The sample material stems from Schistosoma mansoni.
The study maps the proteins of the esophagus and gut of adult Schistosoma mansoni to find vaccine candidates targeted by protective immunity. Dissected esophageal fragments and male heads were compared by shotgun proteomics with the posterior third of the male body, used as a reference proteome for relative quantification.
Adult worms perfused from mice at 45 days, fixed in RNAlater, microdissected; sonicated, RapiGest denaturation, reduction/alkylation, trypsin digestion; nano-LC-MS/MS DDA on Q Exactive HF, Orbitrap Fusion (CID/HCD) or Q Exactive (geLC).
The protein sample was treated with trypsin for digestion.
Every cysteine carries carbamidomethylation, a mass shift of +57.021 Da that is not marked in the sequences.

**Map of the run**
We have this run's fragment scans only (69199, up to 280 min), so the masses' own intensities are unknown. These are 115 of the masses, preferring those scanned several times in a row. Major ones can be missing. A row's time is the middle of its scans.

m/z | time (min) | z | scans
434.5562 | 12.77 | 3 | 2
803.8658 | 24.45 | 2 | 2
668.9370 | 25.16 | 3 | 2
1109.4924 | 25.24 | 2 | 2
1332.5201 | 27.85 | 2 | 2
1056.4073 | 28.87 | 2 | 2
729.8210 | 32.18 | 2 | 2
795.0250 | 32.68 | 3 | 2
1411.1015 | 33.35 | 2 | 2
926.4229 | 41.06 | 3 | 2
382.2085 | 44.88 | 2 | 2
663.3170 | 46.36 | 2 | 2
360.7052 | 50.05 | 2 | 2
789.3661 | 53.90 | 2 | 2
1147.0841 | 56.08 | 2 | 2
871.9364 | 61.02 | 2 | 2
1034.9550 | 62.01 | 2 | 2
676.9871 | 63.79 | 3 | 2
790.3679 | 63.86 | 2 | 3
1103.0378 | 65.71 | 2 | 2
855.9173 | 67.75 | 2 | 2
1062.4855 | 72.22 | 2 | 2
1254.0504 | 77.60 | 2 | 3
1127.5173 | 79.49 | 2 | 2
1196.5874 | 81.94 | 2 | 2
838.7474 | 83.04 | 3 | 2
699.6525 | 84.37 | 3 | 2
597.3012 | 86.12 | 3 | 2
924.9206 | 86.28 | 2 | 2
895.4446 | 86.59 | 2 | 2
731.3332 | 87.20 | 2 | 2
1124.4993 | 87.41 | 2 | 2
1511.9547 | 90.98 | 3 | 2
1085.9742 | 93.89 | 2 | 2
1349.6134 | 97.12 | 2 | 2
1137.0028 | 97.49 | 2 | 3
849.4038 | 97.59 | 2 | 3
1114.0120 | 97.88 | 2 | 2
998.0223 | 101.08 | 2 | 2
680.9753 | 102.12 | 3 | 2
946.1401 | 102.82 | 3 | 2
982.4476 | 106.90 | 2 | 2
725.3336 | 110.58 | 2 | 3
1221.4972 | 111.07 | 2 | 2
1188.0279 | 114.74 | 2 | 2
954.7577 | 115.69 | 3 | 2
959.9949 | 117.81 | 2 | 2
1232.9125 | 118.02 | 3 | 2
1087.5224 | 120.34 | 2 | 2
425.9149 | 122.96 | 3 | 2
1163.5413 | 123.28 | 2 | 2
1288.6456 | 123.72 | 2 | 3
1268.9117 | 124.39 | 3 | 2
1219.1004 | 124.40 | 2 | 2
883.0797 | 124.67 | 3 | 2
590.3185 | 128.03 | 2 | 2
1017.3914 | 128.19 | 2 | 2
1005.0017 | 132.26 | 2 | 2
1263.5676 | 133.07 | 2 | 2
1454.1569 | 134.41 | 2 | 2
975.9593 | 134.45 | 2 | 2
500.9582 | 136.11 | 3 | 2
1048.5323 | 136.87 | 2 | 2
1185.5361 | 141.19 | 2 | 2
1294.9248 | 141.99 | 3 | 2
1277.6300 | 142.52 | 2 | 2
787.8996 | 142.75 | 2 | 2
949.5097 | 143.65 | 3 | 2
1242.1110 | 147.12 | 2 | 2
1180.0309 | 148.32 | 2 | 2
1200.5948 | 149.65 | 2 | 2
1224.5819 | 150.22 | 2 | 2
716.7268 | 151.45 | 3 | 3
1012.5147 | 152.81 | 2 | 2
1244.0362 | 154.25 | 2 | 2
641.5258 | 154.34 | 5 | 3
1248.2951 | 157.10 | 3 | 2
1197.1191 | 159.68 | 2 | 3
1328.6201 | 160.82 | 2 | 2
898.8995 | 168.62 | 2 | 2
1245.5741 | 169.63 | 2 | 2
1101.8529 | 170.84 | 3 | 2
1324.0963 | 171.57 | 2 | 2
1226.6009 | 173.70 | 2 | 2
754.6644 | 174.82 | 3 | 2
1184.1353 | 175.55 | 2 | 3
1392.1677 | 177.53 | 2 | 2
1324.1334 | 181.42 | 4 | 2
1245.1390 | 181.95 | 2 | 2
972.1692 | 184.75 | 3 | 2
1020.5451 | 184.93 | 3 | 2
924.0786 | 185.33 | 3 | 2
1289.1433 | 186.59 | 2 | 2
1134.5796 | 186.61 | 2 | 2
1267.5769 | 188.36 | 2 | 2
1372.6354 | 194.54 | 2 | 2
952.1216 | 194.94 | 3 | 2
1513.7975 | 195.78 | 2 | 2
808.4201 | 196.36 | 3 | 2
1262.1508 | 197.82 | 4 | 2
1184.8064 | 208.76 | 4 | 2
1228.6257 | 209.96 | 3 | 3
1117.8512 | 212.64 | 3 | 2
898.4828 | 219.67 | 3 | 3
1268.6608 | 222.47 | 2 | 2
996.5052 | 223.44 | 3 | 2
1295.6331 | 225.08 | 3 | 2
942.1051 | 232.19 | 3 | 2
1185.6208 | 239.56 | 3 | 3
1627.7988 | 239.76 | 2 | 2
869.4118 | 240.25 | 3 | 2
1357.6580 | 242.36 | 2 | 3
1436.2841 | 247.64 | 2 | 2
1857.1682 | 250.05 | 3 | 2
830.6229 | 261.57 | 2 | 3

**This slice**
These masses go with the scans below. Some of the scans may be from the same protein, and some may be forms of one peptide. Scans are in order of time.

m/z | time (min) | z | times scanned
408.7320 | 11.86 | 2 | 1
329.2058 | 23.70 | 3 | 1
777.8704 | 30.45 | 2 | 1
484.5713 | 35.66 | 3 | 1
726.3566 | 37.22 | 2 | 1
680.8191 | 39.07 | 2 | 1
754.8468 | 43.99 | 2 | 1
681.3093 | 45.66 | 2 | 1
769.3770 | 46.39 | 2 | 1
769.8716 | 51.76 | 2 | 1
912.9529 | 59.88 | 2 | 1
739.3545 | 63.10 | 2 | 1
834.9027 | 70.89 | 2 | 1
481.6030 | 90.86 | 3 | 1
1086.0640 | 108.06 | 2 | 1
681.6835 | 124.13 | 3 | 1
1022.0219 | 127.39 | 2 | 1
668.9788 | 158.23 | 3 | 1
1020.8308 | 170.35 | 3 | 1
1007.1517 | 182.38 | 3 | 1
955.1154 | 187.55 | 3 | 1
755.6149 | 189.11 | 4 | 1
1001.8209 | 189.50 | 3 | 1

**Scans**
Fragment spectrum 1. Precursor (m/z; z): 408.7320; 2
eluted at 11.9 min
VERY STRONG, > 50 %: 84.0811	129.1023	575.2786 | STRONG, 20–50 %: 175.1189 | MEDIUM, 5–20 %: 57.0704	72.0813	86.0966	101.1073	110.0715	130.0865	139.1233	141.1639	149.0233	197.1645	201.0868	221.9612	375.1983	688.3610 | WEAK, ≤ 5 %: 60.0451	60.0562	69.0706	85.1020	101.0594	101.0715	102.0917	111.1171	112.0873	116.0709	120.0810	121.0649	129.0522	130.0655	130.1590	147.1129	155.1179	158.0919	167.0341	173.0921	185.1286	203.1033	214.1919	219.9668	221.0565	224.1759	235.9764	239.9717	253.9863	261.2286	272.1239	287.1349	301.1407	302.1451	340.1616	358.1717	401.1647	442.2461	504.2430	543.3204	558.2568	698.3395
Top candidate: KIAEAER, very high
Protein: Paramyosin (A0A3Q0KIP4)
Marked peaks:
- y1+, 175.1189
- y3+, 375.1983
- y4+, 504.2430
- y5+, 575.2786
- y6+, 688.3610
- y1-NH3+, 158.0919
- y2-NH3+, 287.1349
- y3-NH3+, 358.1717
- y5-NH3+, 558.2568
- b2-H2O+, 224.1759
- a1+, 101.1073
- a2+, 214.1919
- int AEA, 272.1239
- int AEAE, 401.1647
- Imm-K-NH3, 84.0811
- Imm-L/I, 86.0966
- Imm-R-NH3, 112.0873

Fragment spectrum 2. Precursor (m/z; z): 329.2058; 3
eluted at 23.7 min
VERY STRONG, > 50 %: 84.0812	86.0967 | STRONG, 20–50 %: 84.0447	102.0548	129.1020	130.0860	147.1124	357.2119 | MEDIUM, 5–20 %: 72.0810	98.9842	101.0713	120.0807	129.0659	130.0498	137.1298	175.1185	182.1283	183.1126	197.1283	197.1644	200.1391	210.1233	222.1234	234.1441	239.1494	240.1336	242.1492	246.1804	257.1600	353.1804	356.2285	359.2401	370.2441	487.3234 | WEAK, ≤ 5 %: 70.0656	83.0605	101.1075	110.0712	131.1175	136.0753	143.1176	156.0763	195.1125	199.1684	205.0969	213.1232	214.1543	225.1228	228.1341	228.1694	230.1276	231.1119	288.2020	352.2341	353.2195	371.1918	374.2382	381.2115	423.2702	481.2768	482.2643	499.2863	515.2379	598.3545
Top candidate: KQLEIQVK, very high
Protein: Paramyosin (A0A3Q0KIP4)
Marked peaks:
- y1+, 147.1124
- y2+, 246.1804
- y3+, 374.2382
- y4+, 487.3234
- b2+, 257.1600
- b3+, 370.2441
- b4+, 499.2863
- y1-H2O+, 129.1020
- y1-NH3+, 130.0860
- y2-H2O+, 228.1694
- y3-H2O+, 356.2285
- y3-NH3+, 357.2119
- y5-H2O+, 598.3545
- b2-H2O+, 239.1494
- b2-NH3+, 240.1336
- b2-H2O++, 120.0807
- b3-H2O+, 352.2341
- b3-NH3+, 353.2195
- b4-H2O+, 481.2768
- b4-NH3+, 482.2643
- a1+, 101.1075
- int QV-CO, 200.1391
- int QL-CO, 214.1543
- int QV, 228.1341
- int QL, 242.1492
- int QLE-H2O, 353.1804
- int QLE, 371.1918
- Imm-V, 72.0810
- Imm-E-H2O, 84.0447
- Imm-K-NH3, 84.0812
- Imm-L/I, 86.0967
- Imm-Q, 101.0713
- Imm-E, 102.0548

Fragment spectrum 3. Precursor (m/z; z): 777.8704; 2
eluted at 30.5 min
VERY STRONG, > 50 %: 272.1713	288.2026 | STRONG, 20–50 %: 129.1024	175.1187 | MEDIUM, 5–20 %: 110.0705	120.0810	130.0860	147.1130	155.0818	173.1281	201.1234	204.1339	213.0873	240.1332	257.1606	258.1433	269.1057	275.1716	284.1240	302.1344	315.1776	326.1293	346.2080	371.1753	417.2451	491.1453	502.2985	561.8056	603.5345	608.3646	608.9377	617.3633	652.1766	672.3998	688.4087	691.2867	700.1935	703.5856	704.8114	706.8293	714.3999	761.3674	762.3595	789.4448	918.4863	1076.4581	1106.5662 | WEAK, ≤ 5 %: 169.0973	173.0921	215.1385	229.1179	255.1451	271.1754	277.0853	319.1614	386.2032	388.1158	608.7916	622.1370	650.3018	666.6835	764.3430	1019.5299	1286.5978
Top candidate: ATEM[Oxidation]STQ[Deamidated]TASLAAQK, very high
Protein: Paramyosin (A0A3Q0KIP4)
Marked peaks:
- y1+, 147.1130
- y2+, 275.1716
- y3+, 346.2080
- y4+, 417.2451
- y6+, 617.3633
- y8+, 789.4448
- y9+, 918.4863
- y10+, 1019.5299
- y11+, 1106.5662
- b2+, 173.0921
- b3+, 302.1344
- y1-H2O+, 129.1024
- y1-NH3+, 130.0860
- y2-H2O+, 257.1606
- y2-NH3+, 258.1433
- b2-H2O+, 155.0818
- b3-H2O+, 284.1240

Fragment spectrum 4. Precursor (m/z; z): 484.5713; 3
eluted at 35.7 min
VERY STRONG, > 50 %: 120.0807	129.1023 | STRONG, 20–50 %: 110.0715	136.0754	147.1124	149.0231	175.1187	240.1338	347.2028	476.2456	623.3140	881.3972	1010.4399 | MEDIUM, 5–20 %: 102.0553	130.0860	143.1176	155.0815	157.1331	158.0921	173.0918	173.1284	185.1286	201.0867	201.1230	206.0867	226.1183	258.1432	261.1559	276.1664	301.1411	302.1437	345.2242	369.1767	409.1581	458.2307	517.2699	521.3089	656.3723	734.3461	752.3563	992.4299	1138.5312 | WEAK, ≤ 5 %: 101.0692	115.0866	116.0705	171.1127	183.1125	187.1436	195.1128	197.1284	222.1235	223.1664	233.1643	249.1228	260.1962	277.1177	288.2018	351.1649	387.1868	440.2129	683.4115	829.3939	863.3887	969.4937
Top candidate: LAEKEEEFEATR, very high
Protein: Paramyosin (A0A3Q0KIP4)
Marked peaks:
- y1+, 175.1187
- y2+, 276.1664
- y3+, 347.2028
- y4+, 476.2456
- y5+, 623.3140
- y6+, 752.3563
- y7+, 881.3972
- y8+, 1010.4399
- y9+, 1138.5312
- b2+, 185.1286
- b7+, 829.3939
- y1-NH3+, 158.0921
- y4-H2O+, 458.2307
- y6-H2O+, 734.3461
- y7-H2O+, 863.3887
- y8-H2O+, 992.4299
- a2+, 157.1331
- int AT-H2O, 155.0815
- int AT, 173.0918
- int AE, 201.0867
- int EK-H2O, 240.1338
- int EF-CO, 249.1228
- int EK, 258.1432
- int EF, 277.1177
- int EKE-H2O, 369.1767
- int EKE, 387.1868
- Imm-E, 102.0553
- Imm-F, 120.0807

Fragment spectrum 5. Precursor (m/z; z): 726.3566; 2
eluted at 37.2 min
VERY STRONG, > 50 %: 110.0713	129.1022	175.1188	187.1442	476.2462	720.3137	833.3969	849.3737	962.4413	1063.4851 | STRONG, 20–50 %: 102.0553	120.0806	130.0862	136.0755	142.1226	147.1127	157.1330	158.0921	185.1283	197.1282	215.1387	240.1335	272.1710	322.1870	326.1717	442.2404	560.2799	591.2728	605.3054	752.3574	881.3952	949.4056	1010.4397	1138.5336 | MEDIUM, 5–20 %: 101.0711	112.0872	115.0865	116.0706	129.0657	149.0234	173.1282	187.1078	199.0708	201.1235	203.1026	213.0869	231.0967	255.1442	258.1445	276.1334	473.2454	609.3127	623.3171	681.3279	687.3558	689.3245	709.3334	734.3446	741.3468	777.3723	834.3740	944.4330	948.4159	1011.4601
The same neutral mass as scan 4, in a different charge state, but 2 min later. The peaks in common include scan 4's b2+, y1+, y4+, y5+, y6+, y7+, y8+ and y9+.
Top candidate: LAEKEEEFEATR, very high
Protein: Paramyosin (A0A3Q0KIP4)
Marked peaks:
- y1+, 175.1188
- y4+, 476.2462
- y5+, 623.3171
- y6+, 752.3574
- y7+, 881.3952
- y8+, 1010.4397
- y9+, 1138.5336
- b2+, 185.1283
- y1-NH3+, 158.0921
- y5-H2O+, 605.3054
- y6-H2O+, 734.3446
- a2+, 157.1330
- Imm-E, 102.0553
- Imm-R-NH3, 112.0872
- Imm-F, 120.0806

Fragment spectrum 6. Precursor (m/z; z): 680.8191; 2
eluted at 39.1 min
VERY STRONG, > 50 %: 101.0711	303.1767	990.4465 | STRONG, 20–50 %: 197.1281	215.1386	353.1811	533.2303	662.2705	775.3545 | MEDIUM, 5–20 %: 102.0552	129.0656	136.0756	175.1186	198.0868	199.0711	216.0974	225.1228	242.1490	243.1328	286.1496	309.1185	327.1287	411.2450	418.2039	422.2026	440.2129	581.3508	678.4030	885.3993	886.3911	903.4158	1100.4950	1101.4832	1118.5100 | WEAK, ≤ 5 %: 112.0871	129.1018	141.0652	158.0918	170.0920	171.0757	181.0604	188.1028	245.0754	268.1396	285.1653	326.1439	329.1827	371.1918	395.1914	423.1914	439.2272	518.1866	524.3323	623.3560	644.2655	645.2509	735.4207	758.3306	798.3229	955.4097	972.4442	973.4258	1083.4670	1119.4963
Top candidate: ELQSQLEDDQR, very high
Protein: Paramyosin (A0A3Q0KIP4)
Marked peaks:
- y1+, 175.1186
- y2+, 303.1767
- y3+, 418.2039
- y4+, 533.2303
- y5+, 662.2705
- y6+, 775.3545
- y7+, 903.4158
- y8+, 990.4465
- y9+, 1118.5100
- b2+, 243.1328
- b3+, 371.1918
- y1-NH3+, 158.0918
- y2-H2O+, 285.1653
- y2-NH3+, 286.1496
- y5-H2O+, 644.2655
- y5-NH3+, 645.2509
- y6-NH3+, 758.3306
- y7-H2O+, 885.3993
- y7-NH3+, 886.3911
- y8-H2O+, 972.4442
- y8-NH3+, 973.4258
- y9-H2O+, 1100.4950
- y9-NH3+, 1101.4832
- b2-H2O+, 225.1228
- b3-H2O+, 353.1811
- b4-H2O+, 440.2129
- a1+, 102.0552
- a2+, 215.1386
- int QS-CO, 188.1028
- int QS-H2O, 198.0868
- int QS, 216.0974
- int LQ, 242.1490
- int ED, 245.0754
- int LQS, 329.1827
- Imm-Q, 101.0711
- Imm-R-NH3, 112.0871

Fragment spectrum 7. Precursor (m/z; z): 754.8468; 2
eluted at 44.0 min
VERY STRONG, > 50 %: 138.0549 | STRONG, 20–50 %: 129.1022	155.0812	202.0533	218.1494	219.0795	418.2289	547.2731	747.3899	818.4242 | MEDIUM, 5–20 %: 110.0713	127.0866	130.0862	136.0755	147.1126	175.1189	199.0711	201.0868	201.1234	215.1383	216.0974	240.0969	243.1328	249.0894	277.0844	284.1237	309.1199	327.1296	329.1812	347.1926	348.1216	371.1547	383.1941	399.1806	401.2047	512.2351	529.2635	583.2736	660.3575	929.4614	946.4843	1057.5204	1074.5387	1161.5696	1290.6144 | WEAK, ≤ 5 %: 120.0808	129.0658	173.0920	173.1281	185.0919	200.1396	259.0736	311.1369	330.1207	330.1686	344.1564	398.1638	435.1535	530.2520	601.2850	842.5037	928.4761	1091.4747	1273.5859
Top candidate: AM[Oxidation]ESQQASLEAEAK, very high
Protein: Paramyosin (A0A3Q0KIP4)
Marked peaks:
- y1+, 147.1126
- y2+, 218.1494
- y3+, 347.1926
- y4+, 418.2289
- y5+, 547.2731
- y6+, 660.3575
- y7+, 747.3899
- y8+, 818.4242
- y9+, 946.4843
- y10+, 1074.5387
- y11+, 1161.5696
- y12+, 1290.6144
- b2+, 219.0795
- b3+, 348.1216
- b4+, 435.1535
- b10+, 1091.4747
- y1-H2O+, 129.1022
- y1-NH3+, 130.0862
- y2-H2O+, 200.1396
- y2-NH3+, 201.1234
- y3-H2O+, 329.1812
- y3-NH3+, 330.1686
- y4-NH3+, 401.2047
- y5-H2O+, 529.2635
- y9-H2O+, 928.4761
- y9-NH3+, 929.4614
- y10-NH3+, 1057.5204
- y12-NH3+, 1273.5859
- b2-CH4SO+, 155.0812
- b3-CH4SO+, 284.1237
- b4-CH4SO+, 371.1547
- int EA-CO, 173.0920
- int EA, 201.0868
- int LE-CO, 215.1383
- int SQ, 216.0974
- int LE, 243.1328
- int M[Oxidation]E-CO, 249.0894
- int M[Oxidation]E-H2O, 259.0736
- int M[Oxidation]E, 277.0844
- int SQQ, 344.1564

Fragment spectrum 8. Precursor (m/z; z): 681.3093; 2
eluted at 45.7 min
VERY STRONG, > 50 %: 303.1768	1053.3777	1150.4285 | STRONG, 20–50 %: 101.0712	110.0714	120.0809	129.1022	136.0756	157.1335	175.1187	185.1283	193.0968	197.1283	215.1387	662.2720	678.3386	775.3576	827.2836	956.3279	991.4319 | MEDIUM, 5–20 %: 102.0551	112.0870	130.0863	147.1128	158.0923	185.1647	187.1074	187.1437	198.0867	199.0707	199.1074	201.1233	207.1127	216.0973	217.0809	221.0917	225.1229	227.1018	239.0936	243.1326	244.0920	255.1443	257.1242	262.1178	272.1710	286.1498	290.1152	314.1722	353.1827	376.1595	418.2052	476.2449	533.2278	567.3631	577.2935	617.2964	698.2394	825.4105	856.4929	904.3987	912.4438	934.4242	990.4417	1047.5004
Relative to scan 6, the neutral mass is about 0.98 Da heavier. Shared peaks include scan 6's b2+, y1+, y2+, y3+, y4+, y5+ and y6+. Shifted by that mass: that scan's y7+ to 904.3987, y8+ to 991.4319.
Top candidate: ELQSQ[Deamidated]LEDDQR, very high
Protein: Paramyosin (A0A3Q0KIP4)
Marked peaks:
- y1+, 175.1187
- y2+, 303.1768
- y3+, 418.2052
- y4+, 533.2278
- y5+, 662.2720
- y6+, 775.3576
- y7+, 904.3987
- y8+, 991.4319
- b2+, 243.1326
- y1-NH3+, 158.0923
- y2-NH3+, 286.1498
- b2-H2O+, 225.1229
- b3-H2O+, 353.1827
- a1+, 102.0551
- a2+, 215.1387
- Imm-Q, 101.0712
- Imm-R-NH3, 112.0870

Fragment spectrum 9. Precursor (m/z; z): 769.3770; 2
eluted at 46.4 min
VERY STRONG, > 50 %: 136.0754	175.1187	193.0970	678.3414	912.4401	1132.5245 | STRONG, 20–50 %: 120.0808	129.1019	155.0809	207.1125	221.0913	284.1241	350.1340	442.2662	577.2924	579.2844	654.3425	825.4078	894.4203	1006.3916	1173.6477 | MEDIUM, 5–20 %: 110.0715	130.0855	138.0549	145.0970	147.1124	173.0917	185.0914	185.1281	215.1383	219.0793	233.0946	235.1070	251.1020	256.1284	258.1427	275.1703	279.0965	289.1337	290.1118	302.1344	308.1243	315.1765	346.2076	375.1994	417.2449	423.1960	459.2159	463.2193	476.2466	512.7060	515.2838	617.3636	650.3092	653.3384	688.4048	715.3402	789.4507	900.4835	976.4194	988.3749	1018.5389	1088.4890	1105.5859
Relative to scan 3, the neutral mass is about 16.99 Da lighter. Recurring here: scan 3's b2+, b3+, y1+, y2+, y3+, y4+, y6+ and y8+.
Top candidate: ATEMSTQTASLAAQK, very high
Protein: Paramyosin (A0A3Q0KIP4)
Marked peaks:
- y1+, 147.1124
- y2+, 275.1703
- y3+, 346.2076
- y4+, 417.2449
- y6+, 617.3636
- y7+, 688.4048
- y8+, 789.4507
- y10+, 1018.5389
- y11+, 1105.5859
- b2+, 173.0917
- b3+, 302.1344
- y1-H2O+, 129.1019
- y1-NH3+, 130.0855
- y2-NH3+, 258.1427
- y9-NH3+, 900.4835
- b2-H2O+, 155.0809
- b3-H2O+, 284.1241
- a2+, 145.0970

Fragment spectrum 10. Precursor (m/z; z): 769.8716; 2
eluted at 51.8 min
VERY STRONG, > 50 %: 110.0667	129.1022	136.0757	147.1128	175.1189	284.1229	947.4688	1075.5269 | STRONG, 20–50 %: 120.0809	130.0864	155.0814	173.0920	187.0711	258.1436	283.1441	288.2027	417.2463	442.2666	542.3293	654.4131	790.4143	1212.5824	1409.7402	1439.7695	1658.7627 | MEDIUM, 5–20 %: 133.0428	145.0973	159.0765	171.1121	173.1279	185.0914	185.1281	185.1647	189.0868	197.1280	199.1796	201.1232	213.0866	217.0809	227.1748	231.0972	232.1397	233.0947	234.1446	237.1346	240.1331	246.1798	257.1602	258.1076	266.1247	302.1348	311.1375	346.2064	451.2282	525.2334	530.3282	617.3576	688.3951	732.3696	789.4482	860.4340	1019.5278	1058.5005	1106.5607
Compared with scan 9, this peptide measures about 0.99 Da heavier. Shared peaks include scan 9's b2+, b3+, y1+, y3+, y4+, y6+, y7+ and y8+. Moved by the same mass: that scan's y10+ to 1019.5278, y11+ to 1106.5607.
Top candidate: ATEMSTQ[Deamidated]TASLAAQK, very high
Protein: Paramyosin (A0A3Q0KIP4)
Marked peaks:
- y1+, 147.1128
- y3+, 346.2064
- y4+, 417.2463
- y5+, 530.3282
- y6+, 617.3576
- y7+, 688.3951
- y8+, 789.4482
- y10+, 1019.5278
- y11+, 1106.5607
- b2+, 173.0920
- b3+, 302.1348
- y1-H2O+, 129.1022
- y1-NH3+, 130.0864
- y2-H2O+, 257.1602
- y2-NH3+, 258.1436
- y9-NH3++, 451.2282
- b2-H2O+, 155.0814
- b3-H2O+, 284.1229
- a2+, 145.0973

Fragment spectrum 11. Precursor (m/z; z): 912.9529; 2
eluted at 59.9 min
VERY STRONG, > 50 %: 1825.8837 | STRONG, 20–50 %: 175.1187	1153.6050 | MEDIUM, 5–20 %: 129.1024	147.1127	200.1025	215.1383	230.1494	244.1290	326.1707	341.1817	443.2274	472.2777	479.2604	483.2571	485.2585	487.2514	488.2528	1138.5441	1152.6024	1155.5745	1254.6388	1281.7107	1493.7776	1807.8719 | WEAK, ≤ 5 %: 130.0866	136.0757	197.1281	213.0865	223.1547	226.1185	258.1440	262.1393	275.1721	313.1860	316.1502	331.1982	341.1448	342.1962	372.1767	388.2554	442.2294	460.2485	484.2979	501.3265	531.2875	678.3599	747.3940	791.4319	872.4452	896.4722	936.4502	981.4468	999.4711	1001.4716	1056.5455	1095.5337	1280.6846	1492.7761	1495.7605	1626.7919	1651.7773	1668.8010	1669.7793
Top candidate: AQLEEVHEQMEGLRR, high
Protein: Paramyosin (A0A3Q0KIP4)
Marked peaks:
- y1+, 175.1187
- y4+, 501.3265
- y9+, 1155.5745
- y10+, 1254.6388
- b2+, 200.1025
- b3+, 313.1860
- b4+, 442.2294
- b8+, 936.4502
- y4-NH3+, 484.2979
- y7-NH3+, 872.4452
- y8-NH3+, 1001.4716
- y9-NH3+, 1138.5441
Probably mixed in: TKTPDKPYTIFAPSTR (2+), giving b2+ 230.1494, b3+ 331.1982, y4+ 460.2485, y5+ 531.2875, y6+ 678.3599, y10+ 1152.6024, y13+ 1492.7761

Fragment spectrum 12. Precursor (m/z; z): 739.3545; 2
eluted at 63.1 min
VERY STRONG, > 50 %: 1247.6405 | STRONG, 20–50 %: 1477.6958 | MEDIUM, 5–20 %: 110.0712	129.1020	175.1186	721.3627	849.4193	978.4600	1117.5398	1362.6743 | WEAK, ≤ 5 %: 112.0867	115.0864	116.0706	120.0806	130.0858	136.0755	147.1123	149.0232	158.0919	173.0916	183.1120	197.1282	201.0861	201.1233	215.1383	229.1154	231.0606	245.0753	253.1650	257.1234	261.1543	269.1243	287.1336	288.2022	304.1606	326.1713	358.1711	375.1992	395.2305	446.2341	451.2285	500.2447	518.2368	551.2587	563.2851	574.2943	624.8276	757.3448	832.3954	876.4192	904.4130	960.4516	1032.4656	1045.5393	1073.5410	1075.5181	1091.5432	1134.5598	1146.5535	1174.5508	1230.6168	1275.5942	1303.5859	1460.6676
Top candidate: DDLREQFQAAER, very high
Protein: Paramyosin (A0A3Q0KIP4)
Marked peaks:
- y1+, 175.1186
- y2+, 304.1606
- y3+, 375.1992
- y4+, 446.2341
- y5+, 574.2943
- y6+, 721.3627
- y7+, 849.4193
- y8+, 978.4600
- y9+, 1134.5598
- y10+, 1247.6405
- y11+, 1362.6743
- b2+, 231.0606
- b4+, 500.2447
- b6+, 757.3448
- b7+, 904.4130
- b8+, 1032.4656
- b10+, 1174.5508
- b11+, 1303.5859
- y1-NH3+, 158.0919
- y2-NH3+, 287.1336
- y3-NH3+, 358.1711
- y7-NH3+, 832.3954
- y8-H2O+, 960.4516
- y9-NH3+, 1117.5398
- y10-NH3+, 1230.6168
- a7+, 876.4192
- a10+, 1146.5535
- a11+, 1275.5942
- parent+, 1477.6958
- int AE-CO, 173.0916
- int AE, 201.0861
- int DL-CO, 201.1233
- int DL, 229.1154
- Imm-R-NH3, 112.0867
- Imm-F, 120.0806

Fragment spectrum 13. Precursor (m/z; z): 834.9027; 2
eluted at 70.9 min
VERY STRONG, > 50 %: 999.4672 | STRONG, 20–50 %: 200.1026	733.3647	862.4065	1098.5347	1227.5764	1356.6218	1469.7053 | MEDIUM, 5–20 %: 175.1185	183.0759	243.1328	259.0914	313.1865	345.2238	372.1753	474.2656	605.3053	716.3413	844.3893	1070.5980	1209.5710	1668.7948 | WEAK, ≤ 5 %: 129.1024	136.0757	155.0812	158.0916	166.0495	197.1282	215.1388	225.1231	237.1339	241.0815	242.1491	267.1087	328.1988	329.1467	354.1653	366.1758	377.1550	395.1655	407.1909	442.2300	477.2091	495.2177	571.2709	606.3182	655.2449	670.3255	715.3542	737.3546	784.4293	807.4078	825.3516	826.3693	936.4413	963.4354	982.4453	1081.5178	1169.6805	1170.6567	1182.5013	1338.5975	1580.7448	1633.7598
Relative to scan 11, the neutral mass is about 156.10 Da lighter. Shared peaks include scan 11's b2+, b3+, b4+, b8+ and y1+. Shifted by that mass: scan 11's y4+ to 345.2238 (y3+ here), y9+ to 999.4672 (y8+ here), y10+ to 1098.5347 (y9+ here).
Top candidate: AQLEEVHEQMEGLR, very high
Protein: Paramyosin (A0A3Q0KIP4)
Marked peaks:
- y1+, 175.1185
- y3+, 345.2238
- y4+, 474.2656
- y5+, 605.3053
- y6+, 733.3647
- y7+, 862.4065
- y8+, 999.4672
- y9+, 1098.5347
- y10+, 1227.5764
- y11+, 1356.6218
- y12+, 1469.7053
- b2+, 200.1026
- b3+, 313.1865
- b4+, 442.2300
- b5+, 571.2709
- b8+, 936.4413
- y1-NH3+, 158.0916
- y3-NH3+, 328.1988
- y6-H2O+, 715.3542
- y6-NH3+, 716.3413
- y7-H2O+, 844.3893
- y8-NH3+, 982.4453
- y10-H2O+, 1209.5710
- y11-H2O+, 1338.5975
- y13-NH3+, 1580.7448
- b2-NH3+, 183.0759
- parent+, 1668.7948
- int LE-CO, 215.1388
- int LE-H2O, 225.1231
- int VH, 237.1339
- int EE-H2O, 241.0815
- int QL, 242.1491
- int LE, 243.1328
- int EE, 259.0914
- int HE, 267.1087
- int LEE-H2O, 354.1653
- int EVH, 366.1758
- int LEE, 372.1753
- int HEQ-H2O, 377.1550
- int HEQ, 395.1655
- int EEVH, 495.2177

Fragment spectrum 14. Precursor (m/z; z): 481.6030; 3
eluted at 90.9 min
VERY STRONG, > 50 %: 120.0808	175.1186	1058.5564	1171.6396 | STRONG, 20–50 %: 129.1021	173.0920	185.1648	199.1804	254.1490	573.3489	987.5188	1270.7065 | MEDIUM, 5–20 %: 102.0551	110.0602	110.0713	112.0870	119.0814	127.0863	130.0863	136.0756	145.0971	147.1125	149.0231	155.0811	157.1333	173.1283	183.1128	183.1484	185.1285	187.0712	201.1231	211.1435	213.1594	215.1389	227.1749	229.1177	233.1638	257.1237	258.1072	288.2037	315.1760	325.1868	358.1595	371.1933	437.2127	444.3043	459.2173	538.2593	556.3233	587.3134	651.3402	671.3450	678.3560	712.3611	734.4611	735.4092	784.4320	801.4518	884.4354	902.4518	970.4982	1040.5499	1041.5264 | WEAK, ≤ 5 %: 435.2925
Top candidate: no confident match

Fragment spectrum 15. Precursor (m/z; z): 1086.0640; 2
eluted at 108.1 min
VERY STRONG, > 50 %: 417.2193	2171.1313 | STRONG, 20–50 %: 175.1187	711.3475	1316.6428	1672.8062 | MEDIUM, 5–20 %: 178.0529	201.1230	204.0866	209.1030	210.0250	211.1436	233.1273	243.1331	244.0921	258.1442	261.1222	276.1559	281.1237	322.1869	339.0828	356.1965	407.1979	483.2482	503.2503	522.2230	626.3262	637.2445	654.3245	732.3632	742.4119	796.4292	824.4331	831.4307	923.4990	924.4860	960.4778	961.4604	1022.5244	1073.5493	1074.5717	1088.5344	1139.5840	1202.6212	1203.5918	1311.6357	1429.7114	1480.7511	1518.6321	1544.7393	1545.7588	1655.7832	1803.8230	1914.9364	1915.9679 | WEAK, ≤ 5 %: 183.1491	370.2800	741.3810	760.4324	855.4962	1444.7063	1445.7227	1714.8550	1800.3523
Top candidate: KKLEQDINELEVSLDGANR, very high
Protein: Paramyosin (A0A3Q0KIP4)
Marked peaks:
- y1+, 175.1187
- y4+, 417.2193
- y7+, 732.3632
- y8+, 831.4307
- y9+, 960.4778
- y10+, 1073.5493
- y11+, 1202.6212
- y12+, 1316.6428
- y13+, 1429.7114
- y14+, 1544.7393
- y15+, 1672.8062
- y17+, 1914.9364
- b3+, 370.2800
- b6+, 742.4119
- b7+, 855.4962
- y15-NH3+, 1655.7832
- parent+, 2171.1313
- int DGA, 244.0921

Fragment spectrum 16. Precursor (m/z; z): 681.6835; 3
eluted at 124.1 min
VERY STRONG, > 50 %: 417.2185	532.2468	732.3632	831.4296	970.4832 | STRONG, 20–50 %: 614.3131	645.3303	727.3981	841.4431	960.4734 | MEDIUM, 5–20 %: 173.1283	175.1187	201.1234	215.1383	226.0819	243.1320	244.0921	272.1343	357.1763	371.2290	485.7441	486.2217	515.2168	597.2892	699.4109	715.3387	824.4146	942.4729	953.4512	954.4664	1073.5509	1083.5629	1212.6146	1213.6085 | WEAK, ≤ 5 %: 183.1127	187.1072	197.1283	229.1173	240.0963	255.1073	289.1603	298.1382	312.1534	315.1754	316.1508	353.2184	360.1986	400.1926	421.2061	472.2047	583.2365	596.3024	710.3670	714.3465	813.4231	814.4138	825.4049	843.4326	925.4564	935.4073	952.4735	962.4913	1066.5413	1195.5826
Compared with scan 15, this peptide measures about 128.08 Da lighter. Shared peaks include that scan's y1+, y4+, y7+, y8+, y9+ and y10+. Shifted by that mass: scan 15's b6+ to 614.3131 (b5+ here), b7+ to 727.3981 (b6+ here).
Top candidate: KLEQDINELEVSLDGANR, very high
Protein: Paramyosin (A0A3Q0KIP4)
Marked peaks:
- y1+, 175.1187
- y2+, 289.1603
- y3+, 360.1986
- y4+, 417.2185
- y5+, 532.2468
- y6+, 645.3303
- y7+, 732.3632
- y8+, 831.4296
- y9+, 960.4734
- y10+, 1073.5509
- b3+, 371.2290
- b5+, 614.3131
- b6+, 727.3981
- b7+, 841.4431
- b8+, 970.4832
- b8++, 485.7441
- b9+, 1083.5629
- b10+, 1212.6146
- y2-NH3+, 272.1343
- y4-NH3+, 400.1926
- y5-NH3+, 515.2168
- y7-H2O+, 714.3465
- y7-NH3+, 715.3387
- y8-H2O+, 813.4231
- b3-H2O+, 353.2184
- b5-H2O+, 596.3024
- b5-NH3+, 597.2892
- b6-NH3+, 710.3670
- b7-NH3+, 824.4146
- b8-H2O+, 952.4735
- b8-NH3+, 953.4512
- b9-NH3+, 1066.5413
- b10-NH3+, 1195.5826
- int SL-CO, 173.1283
- int SL-H2O, 183.1127
- int VS, 187.1072
- int SL, 201.1234
- int LE-CO, 215.1383
- int DI, 229.1173
- int LE, 243.1320
- int QD, 244.0921
- int EVS-H2O, 298.1382
- int EVS, 316.1508
- int QDI, 357.1763
- int DINE, 472.2047
- int LEQD, 486.2217
- b10+ isotope, 1213.6085

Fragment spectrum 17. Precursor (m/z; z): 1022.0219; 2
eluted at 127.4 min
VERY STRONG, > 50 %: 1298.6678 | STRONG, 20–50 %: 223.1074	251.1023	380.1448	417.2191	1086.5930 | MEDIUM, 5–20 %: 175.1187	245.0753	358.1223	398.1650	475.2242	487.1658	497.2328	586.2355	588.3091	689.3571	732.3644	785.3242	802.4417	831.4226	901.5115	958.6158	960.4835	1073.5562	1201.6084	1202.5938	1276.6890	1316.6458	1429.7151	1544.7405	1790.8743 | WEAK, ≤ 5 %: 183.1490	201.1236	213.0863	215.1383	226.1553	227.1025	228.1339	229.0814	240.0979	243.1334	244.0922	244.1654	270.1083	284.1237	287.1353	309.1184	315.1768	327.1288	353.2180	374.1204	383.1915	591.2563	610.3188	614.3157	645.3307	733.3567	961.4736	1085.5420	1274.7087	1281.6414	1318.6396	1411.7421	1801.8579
Same neutral mass as scan 16, in a different charge state, but 3 min later. Shared peaks include that scan's b5+, y1+, y4+, y6+, y7+, y8+, y9+ and y10+.
Top candidate: KLEQDINELEVSLDGANR, very high
Protein: Paramyosin (A0A3Q0KIP4)
Marked peaks:
- y1+, 175.1187
- y4+, 417.2191
- y6+, 645.3307
- y7+, 732.3644
- y8+, 831.4226
- y9+, 960.4835
- y10+, 1073.5562
- y11+, 1202.5938
- y12+, 1316.6458
- y13+, 1429.7151
- y14+, 1544.7405
- y16+, 1801.8579
- b5+, 614.3157
- b3-H2O+, 353.2180
- int DGA, 244.0922

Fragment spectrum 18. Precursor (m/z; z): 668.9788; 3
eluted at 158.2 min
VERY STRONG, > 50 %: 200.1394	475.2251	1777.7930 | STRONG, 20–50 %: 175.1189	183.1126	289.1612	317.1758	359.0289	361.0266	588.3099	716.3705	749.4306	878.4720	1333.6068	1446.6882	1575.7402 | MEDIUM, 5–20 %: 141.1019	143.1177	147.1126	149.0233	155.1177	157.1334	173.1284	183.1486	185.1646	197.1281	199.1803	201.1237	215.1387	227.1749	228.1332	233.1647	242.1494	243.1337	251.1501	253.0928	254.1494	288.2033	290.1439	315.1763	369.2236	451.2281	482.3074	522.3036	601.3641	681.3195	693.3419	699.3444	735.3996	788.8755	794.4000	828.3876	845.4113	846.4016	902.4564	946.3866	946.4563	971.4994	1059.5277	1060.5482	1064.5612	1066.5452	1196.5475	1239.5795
Top candidate: NLSDEIHDLTEQLGEGGR with a sodium ion in place of a proton (+21.982 Da); the site is not settled, high
Protein: Paramyosin (A0A3Q0KIP4)
Marked peaks:
- y1+, 175.1189
- y3+, 289.1612
- y5+, 475.2251
- y6+, 588.3099
- y7+, 716.3705
- y8+, 845.4113
- y9+, 946.4563
- y11+, 1196.5475
- y12+, 1333.6068
- y13+, 1446.6882
- y14+, 1575.7402
- y16+, 1777.7930
- b2+, 228.1332
- b8+, 946.3866
- y7-NH3+, 699.3444
- y8-NH3+, 828.3876
- a2+, 200.1394
- int LS-CO, 173.1284
- int LS-H2O, 183.1126
- int LT-H2O, 197.1281
- int LS, 201.1237
- int LT, 215.1387
- int QL, 242.1494
- int EI, 243.1337
- int IH, 251.1501

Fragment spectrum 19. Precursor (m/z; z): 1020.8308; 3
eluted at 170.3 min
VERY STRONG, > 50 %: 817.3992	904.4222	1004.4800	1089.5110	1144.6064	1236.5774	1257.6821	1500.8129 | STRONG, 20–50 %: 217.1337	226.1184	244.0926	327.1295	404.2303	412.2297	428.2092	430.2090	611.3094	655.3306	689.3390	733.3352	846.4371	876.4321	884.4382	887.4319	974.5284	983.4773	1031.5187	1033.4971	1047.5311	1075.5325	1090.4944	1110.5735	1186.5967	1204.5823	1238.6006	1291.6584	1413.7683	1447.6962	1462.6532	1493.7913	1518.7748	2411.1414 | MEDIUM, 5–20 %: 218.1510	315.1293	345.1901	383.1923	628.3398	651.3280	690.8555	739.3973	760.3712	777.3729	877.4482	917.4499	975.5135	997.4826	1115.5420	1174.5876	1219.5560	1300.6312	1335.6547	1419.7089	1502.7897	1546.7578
Top candidate: not identified

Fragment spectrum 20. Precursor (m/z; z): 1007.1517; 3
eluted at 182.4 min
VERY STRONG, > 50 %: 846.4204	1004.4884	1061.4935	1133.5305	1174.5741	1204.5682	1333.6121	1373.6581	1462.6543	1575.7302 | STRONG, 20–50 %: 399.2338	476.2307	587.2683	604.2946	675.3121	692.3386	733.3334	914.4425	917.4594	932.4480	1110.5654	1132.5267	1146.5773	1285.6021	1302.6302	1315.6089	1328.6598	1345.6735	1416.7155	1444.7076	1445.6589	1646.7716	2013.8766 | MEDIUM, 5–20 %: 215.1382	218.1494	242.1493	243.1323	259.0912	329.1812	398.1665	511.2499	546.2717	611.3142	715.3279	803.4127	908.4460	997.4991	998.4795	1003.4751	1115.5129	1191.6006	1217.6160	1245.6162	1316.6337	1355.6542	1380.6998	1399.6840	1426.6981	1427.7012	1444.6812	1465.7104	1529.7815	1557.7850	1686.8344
Top candidate: RLEM[Oxidation]EKEELQAALEEAESALEQEEAK, very high
Protein: Paramyosin (A0A3Q0KIP4)
Marked peaks:
- y2+, 218.1494
- y4+, 476.2307
- y5+, 604.2946
- y6+, 733.3334
- y7+, 846.4204
- y8+, 917.4594
- y9+, 1004.4884
- y10+, 1133.5305
- y11+, 1204.5682
- y12+, 1333.6121
- y13+, 1462.6543
- y14+, 1575.7302
- y15+, 1646.7716
- b3+, 399.2338
- b4+, 546.2717
- b5+, 675.3121
- b6+, 803.4127
- b7+, 932.4480
- b8+, 1061.4935
- b9+, 1174.5741
- b10+, 1302.6302
- b11+, 1373.6581
- b12+, 1444.7076
- b13+, 1557.7850
- b14+, 1686.8344
- b15++, 908.4460
- y3-H2O+, 329.1812
- y5-NH3+, 587.2683
- y6-H2O+, 715.3279
- y10-H2O+, 1115.5129
- y12-H2O+, 1315.6089
- b5-CH4SO+, 611.3142
- b7-H2O+, 914.4425
- b8-CH4SO+, 997.4991
- b10-NH3+, 1285.6021
- b11-H2O+, 1355.6542
- b12-H2O+, 1426.6981
- a9+, 1146.5773
- a11+, 1345.6735
- a12+, 1416.7155
- int LE-CO, 215.1382
- int LQ, 242.1493
- int LE, 243.1323
- int EE, 259.0912
- b12-H2O+ isotope, 1427.7012

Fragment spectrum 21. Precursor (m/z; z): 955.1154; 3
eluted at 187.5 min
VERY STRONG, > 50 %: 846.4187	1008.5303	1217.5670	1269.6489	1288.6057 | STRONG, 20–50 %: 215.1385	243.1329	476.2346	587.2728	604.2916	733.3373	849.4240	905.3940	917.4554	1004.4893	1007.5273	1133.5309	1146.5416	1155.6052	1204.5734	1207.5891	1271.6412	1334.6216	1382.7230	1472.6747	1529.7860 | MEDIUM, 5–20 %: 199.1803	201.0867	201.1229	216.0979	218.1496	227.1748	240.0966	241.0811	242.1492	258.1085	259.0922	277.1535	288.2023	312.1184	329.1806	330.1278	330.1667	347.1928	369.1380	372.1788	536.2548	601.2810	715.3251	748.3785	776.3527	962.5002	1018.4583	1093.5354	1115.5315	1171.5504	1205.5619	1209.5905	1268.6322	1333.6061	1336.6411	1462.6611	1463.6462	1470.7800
Against scan 20, the neutral mass is about 156.11 Da lighter. Shared peaks include that scan's y6+, y7+, y8+, y9+, y10+, y11+, y12+ and y13+. Shifted by that mass: that scan's b7+ to 776.3527 (b6+ here), b8+ to 905.3940 (b7+ here), b9+ to 1018.4583 (b8+ here), b10+ to 1146.5416 (b9+ here), b11+ to 1217.5670 (b10+ here).
Top candidate: LEM[Oxidation]EKEELQAALEEAESALEQEEAK, very high
Protein: Paramyosin (A0A3Q0KIP4)
Marked peaks:
- y2+, 218.1496
- y3+, 347.1928
- y4+, 476.2346
- y5+, 604.2916
- y6+, 733.3373
- y7+, 846.4187
- y8+, 917.4554
- y9+, 1004.4893
- y10+, 1133.5309
- y11+, 1204.5734
- y12+, 1333.6061
- y13+, 1462.6611
- b2+, 243.1329
- b6+, 776.3527
- b7+, 905.3940
- b8+, 1018.4583
- b9+, 1146.5416
- b10+, 1217.5670
- b11+, 1288.6057
- y2-NH3+, 201.1229
- y3-H2O+, 329.1806
- y3-NH3+, 330.1667
- y5-NH3+, 587.2728
- y6-H2O+, 715.3251
- y10-H2O+, 1115.5315
- a2+, 215.1385
- int EA, 201.0867
- int EQ-H2O, 240.0966
- int EE-H2O, 241.0811
- int LQ, 242.1492
- int EQ, 258.1085
- int EE, 259.0922
- int EEA-H2O, 312.1184
- int EEA, 330.1278
- int EEL, 372.1788

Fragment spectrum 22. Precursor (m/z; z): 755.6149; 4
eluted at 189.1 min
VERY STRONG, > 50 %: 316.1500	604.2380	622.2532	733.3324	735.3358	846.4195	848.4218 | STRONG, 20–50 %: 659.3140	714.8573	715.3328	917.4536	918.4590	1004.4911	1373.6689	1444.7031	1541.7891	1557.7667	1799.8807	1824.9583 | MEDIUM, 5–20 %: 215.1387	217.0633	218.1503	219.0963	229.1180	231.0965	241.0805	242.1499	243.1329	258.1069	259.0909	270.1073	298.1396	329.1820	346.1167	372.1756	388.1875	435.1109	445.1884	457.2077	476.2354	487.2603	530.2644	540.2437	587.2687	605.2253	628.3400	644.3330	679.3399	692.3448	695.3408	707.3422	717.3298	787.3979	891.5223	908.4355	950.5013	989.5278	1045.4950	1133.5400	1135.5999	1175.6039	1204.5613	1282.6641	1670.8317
Same neutral mass as scan 20, at another charge, but 7 min later. Recurring here: scan 20's y2+, y4+, y6+, y7+, y8+, y9+, y10+ and y11+.
Top candidate: RLEM[Oxidation]EKEELQAALEEAESALEQEEAK, high
Protein: Paramyosin (A0A3Q0KIP4)
Marked peaks:
- y2+, 218.1503
- y4+, 476.2354
- y6+, 733.3324
- y7+, 846.4195
- y8+, 917.4536
- y9+, 1004.4911
- y10+, 1133.5400
- y11+, 1204.5613
- b11+, 1373.6689
- b12+, 1444.7031
- b13+, 1557.7667
- b15++, 908.4355
- y3-H2O+, 329.1820
- y5-NH3+, 587.2687
- y6-H2O+, 715.3328
- int EEL, 372.1756
- y8+ isotope, 918.4590

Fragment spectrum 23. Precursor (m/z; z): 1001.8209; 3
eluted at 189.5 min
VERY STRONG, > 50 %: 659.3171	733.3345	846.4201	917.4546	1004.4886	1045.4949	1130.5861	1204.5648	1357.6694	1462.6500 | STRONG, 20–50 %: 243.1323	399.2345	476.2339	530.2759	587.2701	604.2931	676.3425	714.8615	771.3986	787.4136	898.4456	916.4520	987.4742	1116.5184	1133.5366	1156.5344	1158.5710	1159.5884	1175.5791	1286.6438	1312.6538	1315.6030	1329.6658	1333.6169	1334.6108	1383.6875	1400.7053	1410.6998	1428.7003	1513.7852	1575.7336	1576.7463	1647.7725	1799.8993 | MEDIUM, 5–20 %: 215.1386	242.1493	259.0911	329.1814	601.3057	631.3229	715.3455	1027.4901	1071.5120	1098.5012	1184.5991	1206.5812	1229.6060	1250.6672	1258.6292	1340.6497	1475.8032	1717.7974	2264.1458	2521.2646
Against scan 22, the neutral mass is about 15.99 Da lighter. Shared peaks include scan 22's y4+, y6+, y7+, y8+, y9+, y10+ and y11+. Shifted by that mass: that scan's b11+ to 1357.6694, b12+ to 1428.7003.
Top candidate: RLEMEKEELQAALEEAESALEQEEAK, very high
Protein: Paramyosin (A0A3Q0KIP4)
Marked peaks:
- y4+, 476.2339
- y5+, 604.2931
- y6+, 733.3345
- y7+, 846.4201
- y8+, 917.4546
- y9+, 1004.4886
- y10+, 1133.5366
- y11+, 1204.5648
- y12+, 1333.6169
- y13+, 1462.6500
- y14+, 1575.7336
- y16+, 1717.7974
- b3+, 399.2345
- b4+, 530.2759
- b5+, 659.3171
- b6+, 787.4136
- b7+, 916.4520
- b8+, 1045.4949
- b9+, 1158.5710
- b10+, 1286.6438
- b11+, 1357.6694
- b12+, 1428.7003
- b12++, 714.8615
- b13++, 771.3986
- b15+, 1799.8993
- y3-H2O+, 329.1814
- y5-NH3+, 587.2701
- y9-NH3+, 987.4742
- y10-NH3+, 1116.5184
- y12-H2O+, 1315.6030
- b7-H2O+, 898.4456
- b8-H2O+, 1027.4901
- b11-NH3+, 1340.6497
- b12-H2O+, 1410.6998
- a5+, 631.3229
- a9+, 1130.5861
- int LE-CO, 215.1386
- int LQ, 242.1493
- int LE, 243.1323
- int EE, 259.0911
- y12+ isotope, 1334.6108
- y14+ isotope, 1576.7463

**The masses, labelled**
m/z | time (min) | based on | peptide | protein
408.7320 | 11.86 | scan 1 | KIAEAER | Paramyosin (A0A3Q0KIP4)
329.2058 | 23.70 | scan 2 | KQLEIQVK | Paramyosin (A0A3Q0KIP4)
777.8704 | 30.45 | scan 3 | ATEM[Oxidation]STQ[Deamidated]TASLAAQK | Paramyosin (A0A3Q0KIP4)
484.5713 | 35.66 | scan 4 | LAEKEEEFEATR | Paramyosin (A0A3Q0KIP4)
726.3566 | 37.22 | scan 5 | LAEKEEEFEATR | Paramyosin (A0A3Q0KIP4)
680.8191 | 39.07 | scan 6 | ELQSQLEDDQR | Paramyosin (A0A3Q0KIP4)
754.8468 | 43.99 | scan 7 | AM[Oxidation]ESQQASLEAEAK | Paramyosin (A0A3Q0KIP4)
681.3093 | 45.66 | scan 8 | ELQSQ[Deamidated]LEDDQR | Paramyosin (A0A3Q0KIP4)
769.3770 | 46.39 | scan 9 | ATEMSTQTASLAAQK | Paramyosin (A0A3Q0KIP4)
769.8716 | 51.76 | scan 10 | ATEMSTQ[Deamidated]TASLAAQK | Paramyosin (A0A3Q0KIP4)
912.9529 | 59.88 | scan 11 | AQLEEVHEQMEGLRR | Paramyosin (A0A3Q0KIP4)
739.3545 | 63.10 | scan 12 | DDLREQFQAAER | Paramyosin (A0A3Q0KIP4)
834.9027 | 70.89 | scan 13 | AQLEEVHEQMEGLR | Paramyosin (A0A3Q0KIP4)
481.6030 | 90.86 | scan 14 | unlabelled | -
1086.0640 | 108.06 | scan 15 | KKLEQDINELEVSLDGANR | Paramyosin (A0A3Q0KIP4)
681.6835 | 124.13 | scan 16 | KLEQDINELEVSLDGANR | Paramyosin (A0A3Q0KIP4)
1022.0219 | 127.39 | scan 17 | KLEQDINELEVSLDGANR | Paramyosin (A0A3Q0KIP4)
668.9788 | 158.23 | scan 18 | NLSDEIHDLTEQLGEGGR, carrying a sodium ion in place of a proton (+21.982 Da) at an undetermined site | Paramyosin (A0A3Q0KIP4)
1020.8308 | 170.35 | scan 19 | unlabelled | -
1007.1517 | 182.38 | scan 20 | RLEM[Oxidation]EKEELQAALEEAESALEQEEAK | Paramyosin (A0A3Q0KIP4)
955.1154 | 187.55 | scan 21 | LEM[Oxidation]EKEELQAALEEAESALEQEEAK | Paramyosin (A0A3Q0KIP4)
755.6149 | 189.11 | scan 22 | RLEM[Oxidation]EKEELQAALEEAESALEQEEAK | Paramyosin (A0A3Q0KIP4)
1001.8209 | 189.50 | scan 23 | RLEMEKEELQAALEEAESALEQEEAK | Paramyosin (A0A3Q0KIP4)

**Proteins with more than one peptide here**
- Scans 1, 2, 3, 4, 5, 6, 7, 8, 9, 10, 11, 12, 13, 15, 16, 17, 18, 20, 21, 22 and 23: 14 peptides of Paramyosin (A0A3Q0KIP4). These scans cover residues 1472-1486, 1490-1507, 1518-1543, 1562-1573, 1579-1592, 1602-1620, 1638-1648, 1651-1662, 1686-1692, 1699-1713 and 1770-1777 of its 1946 residues.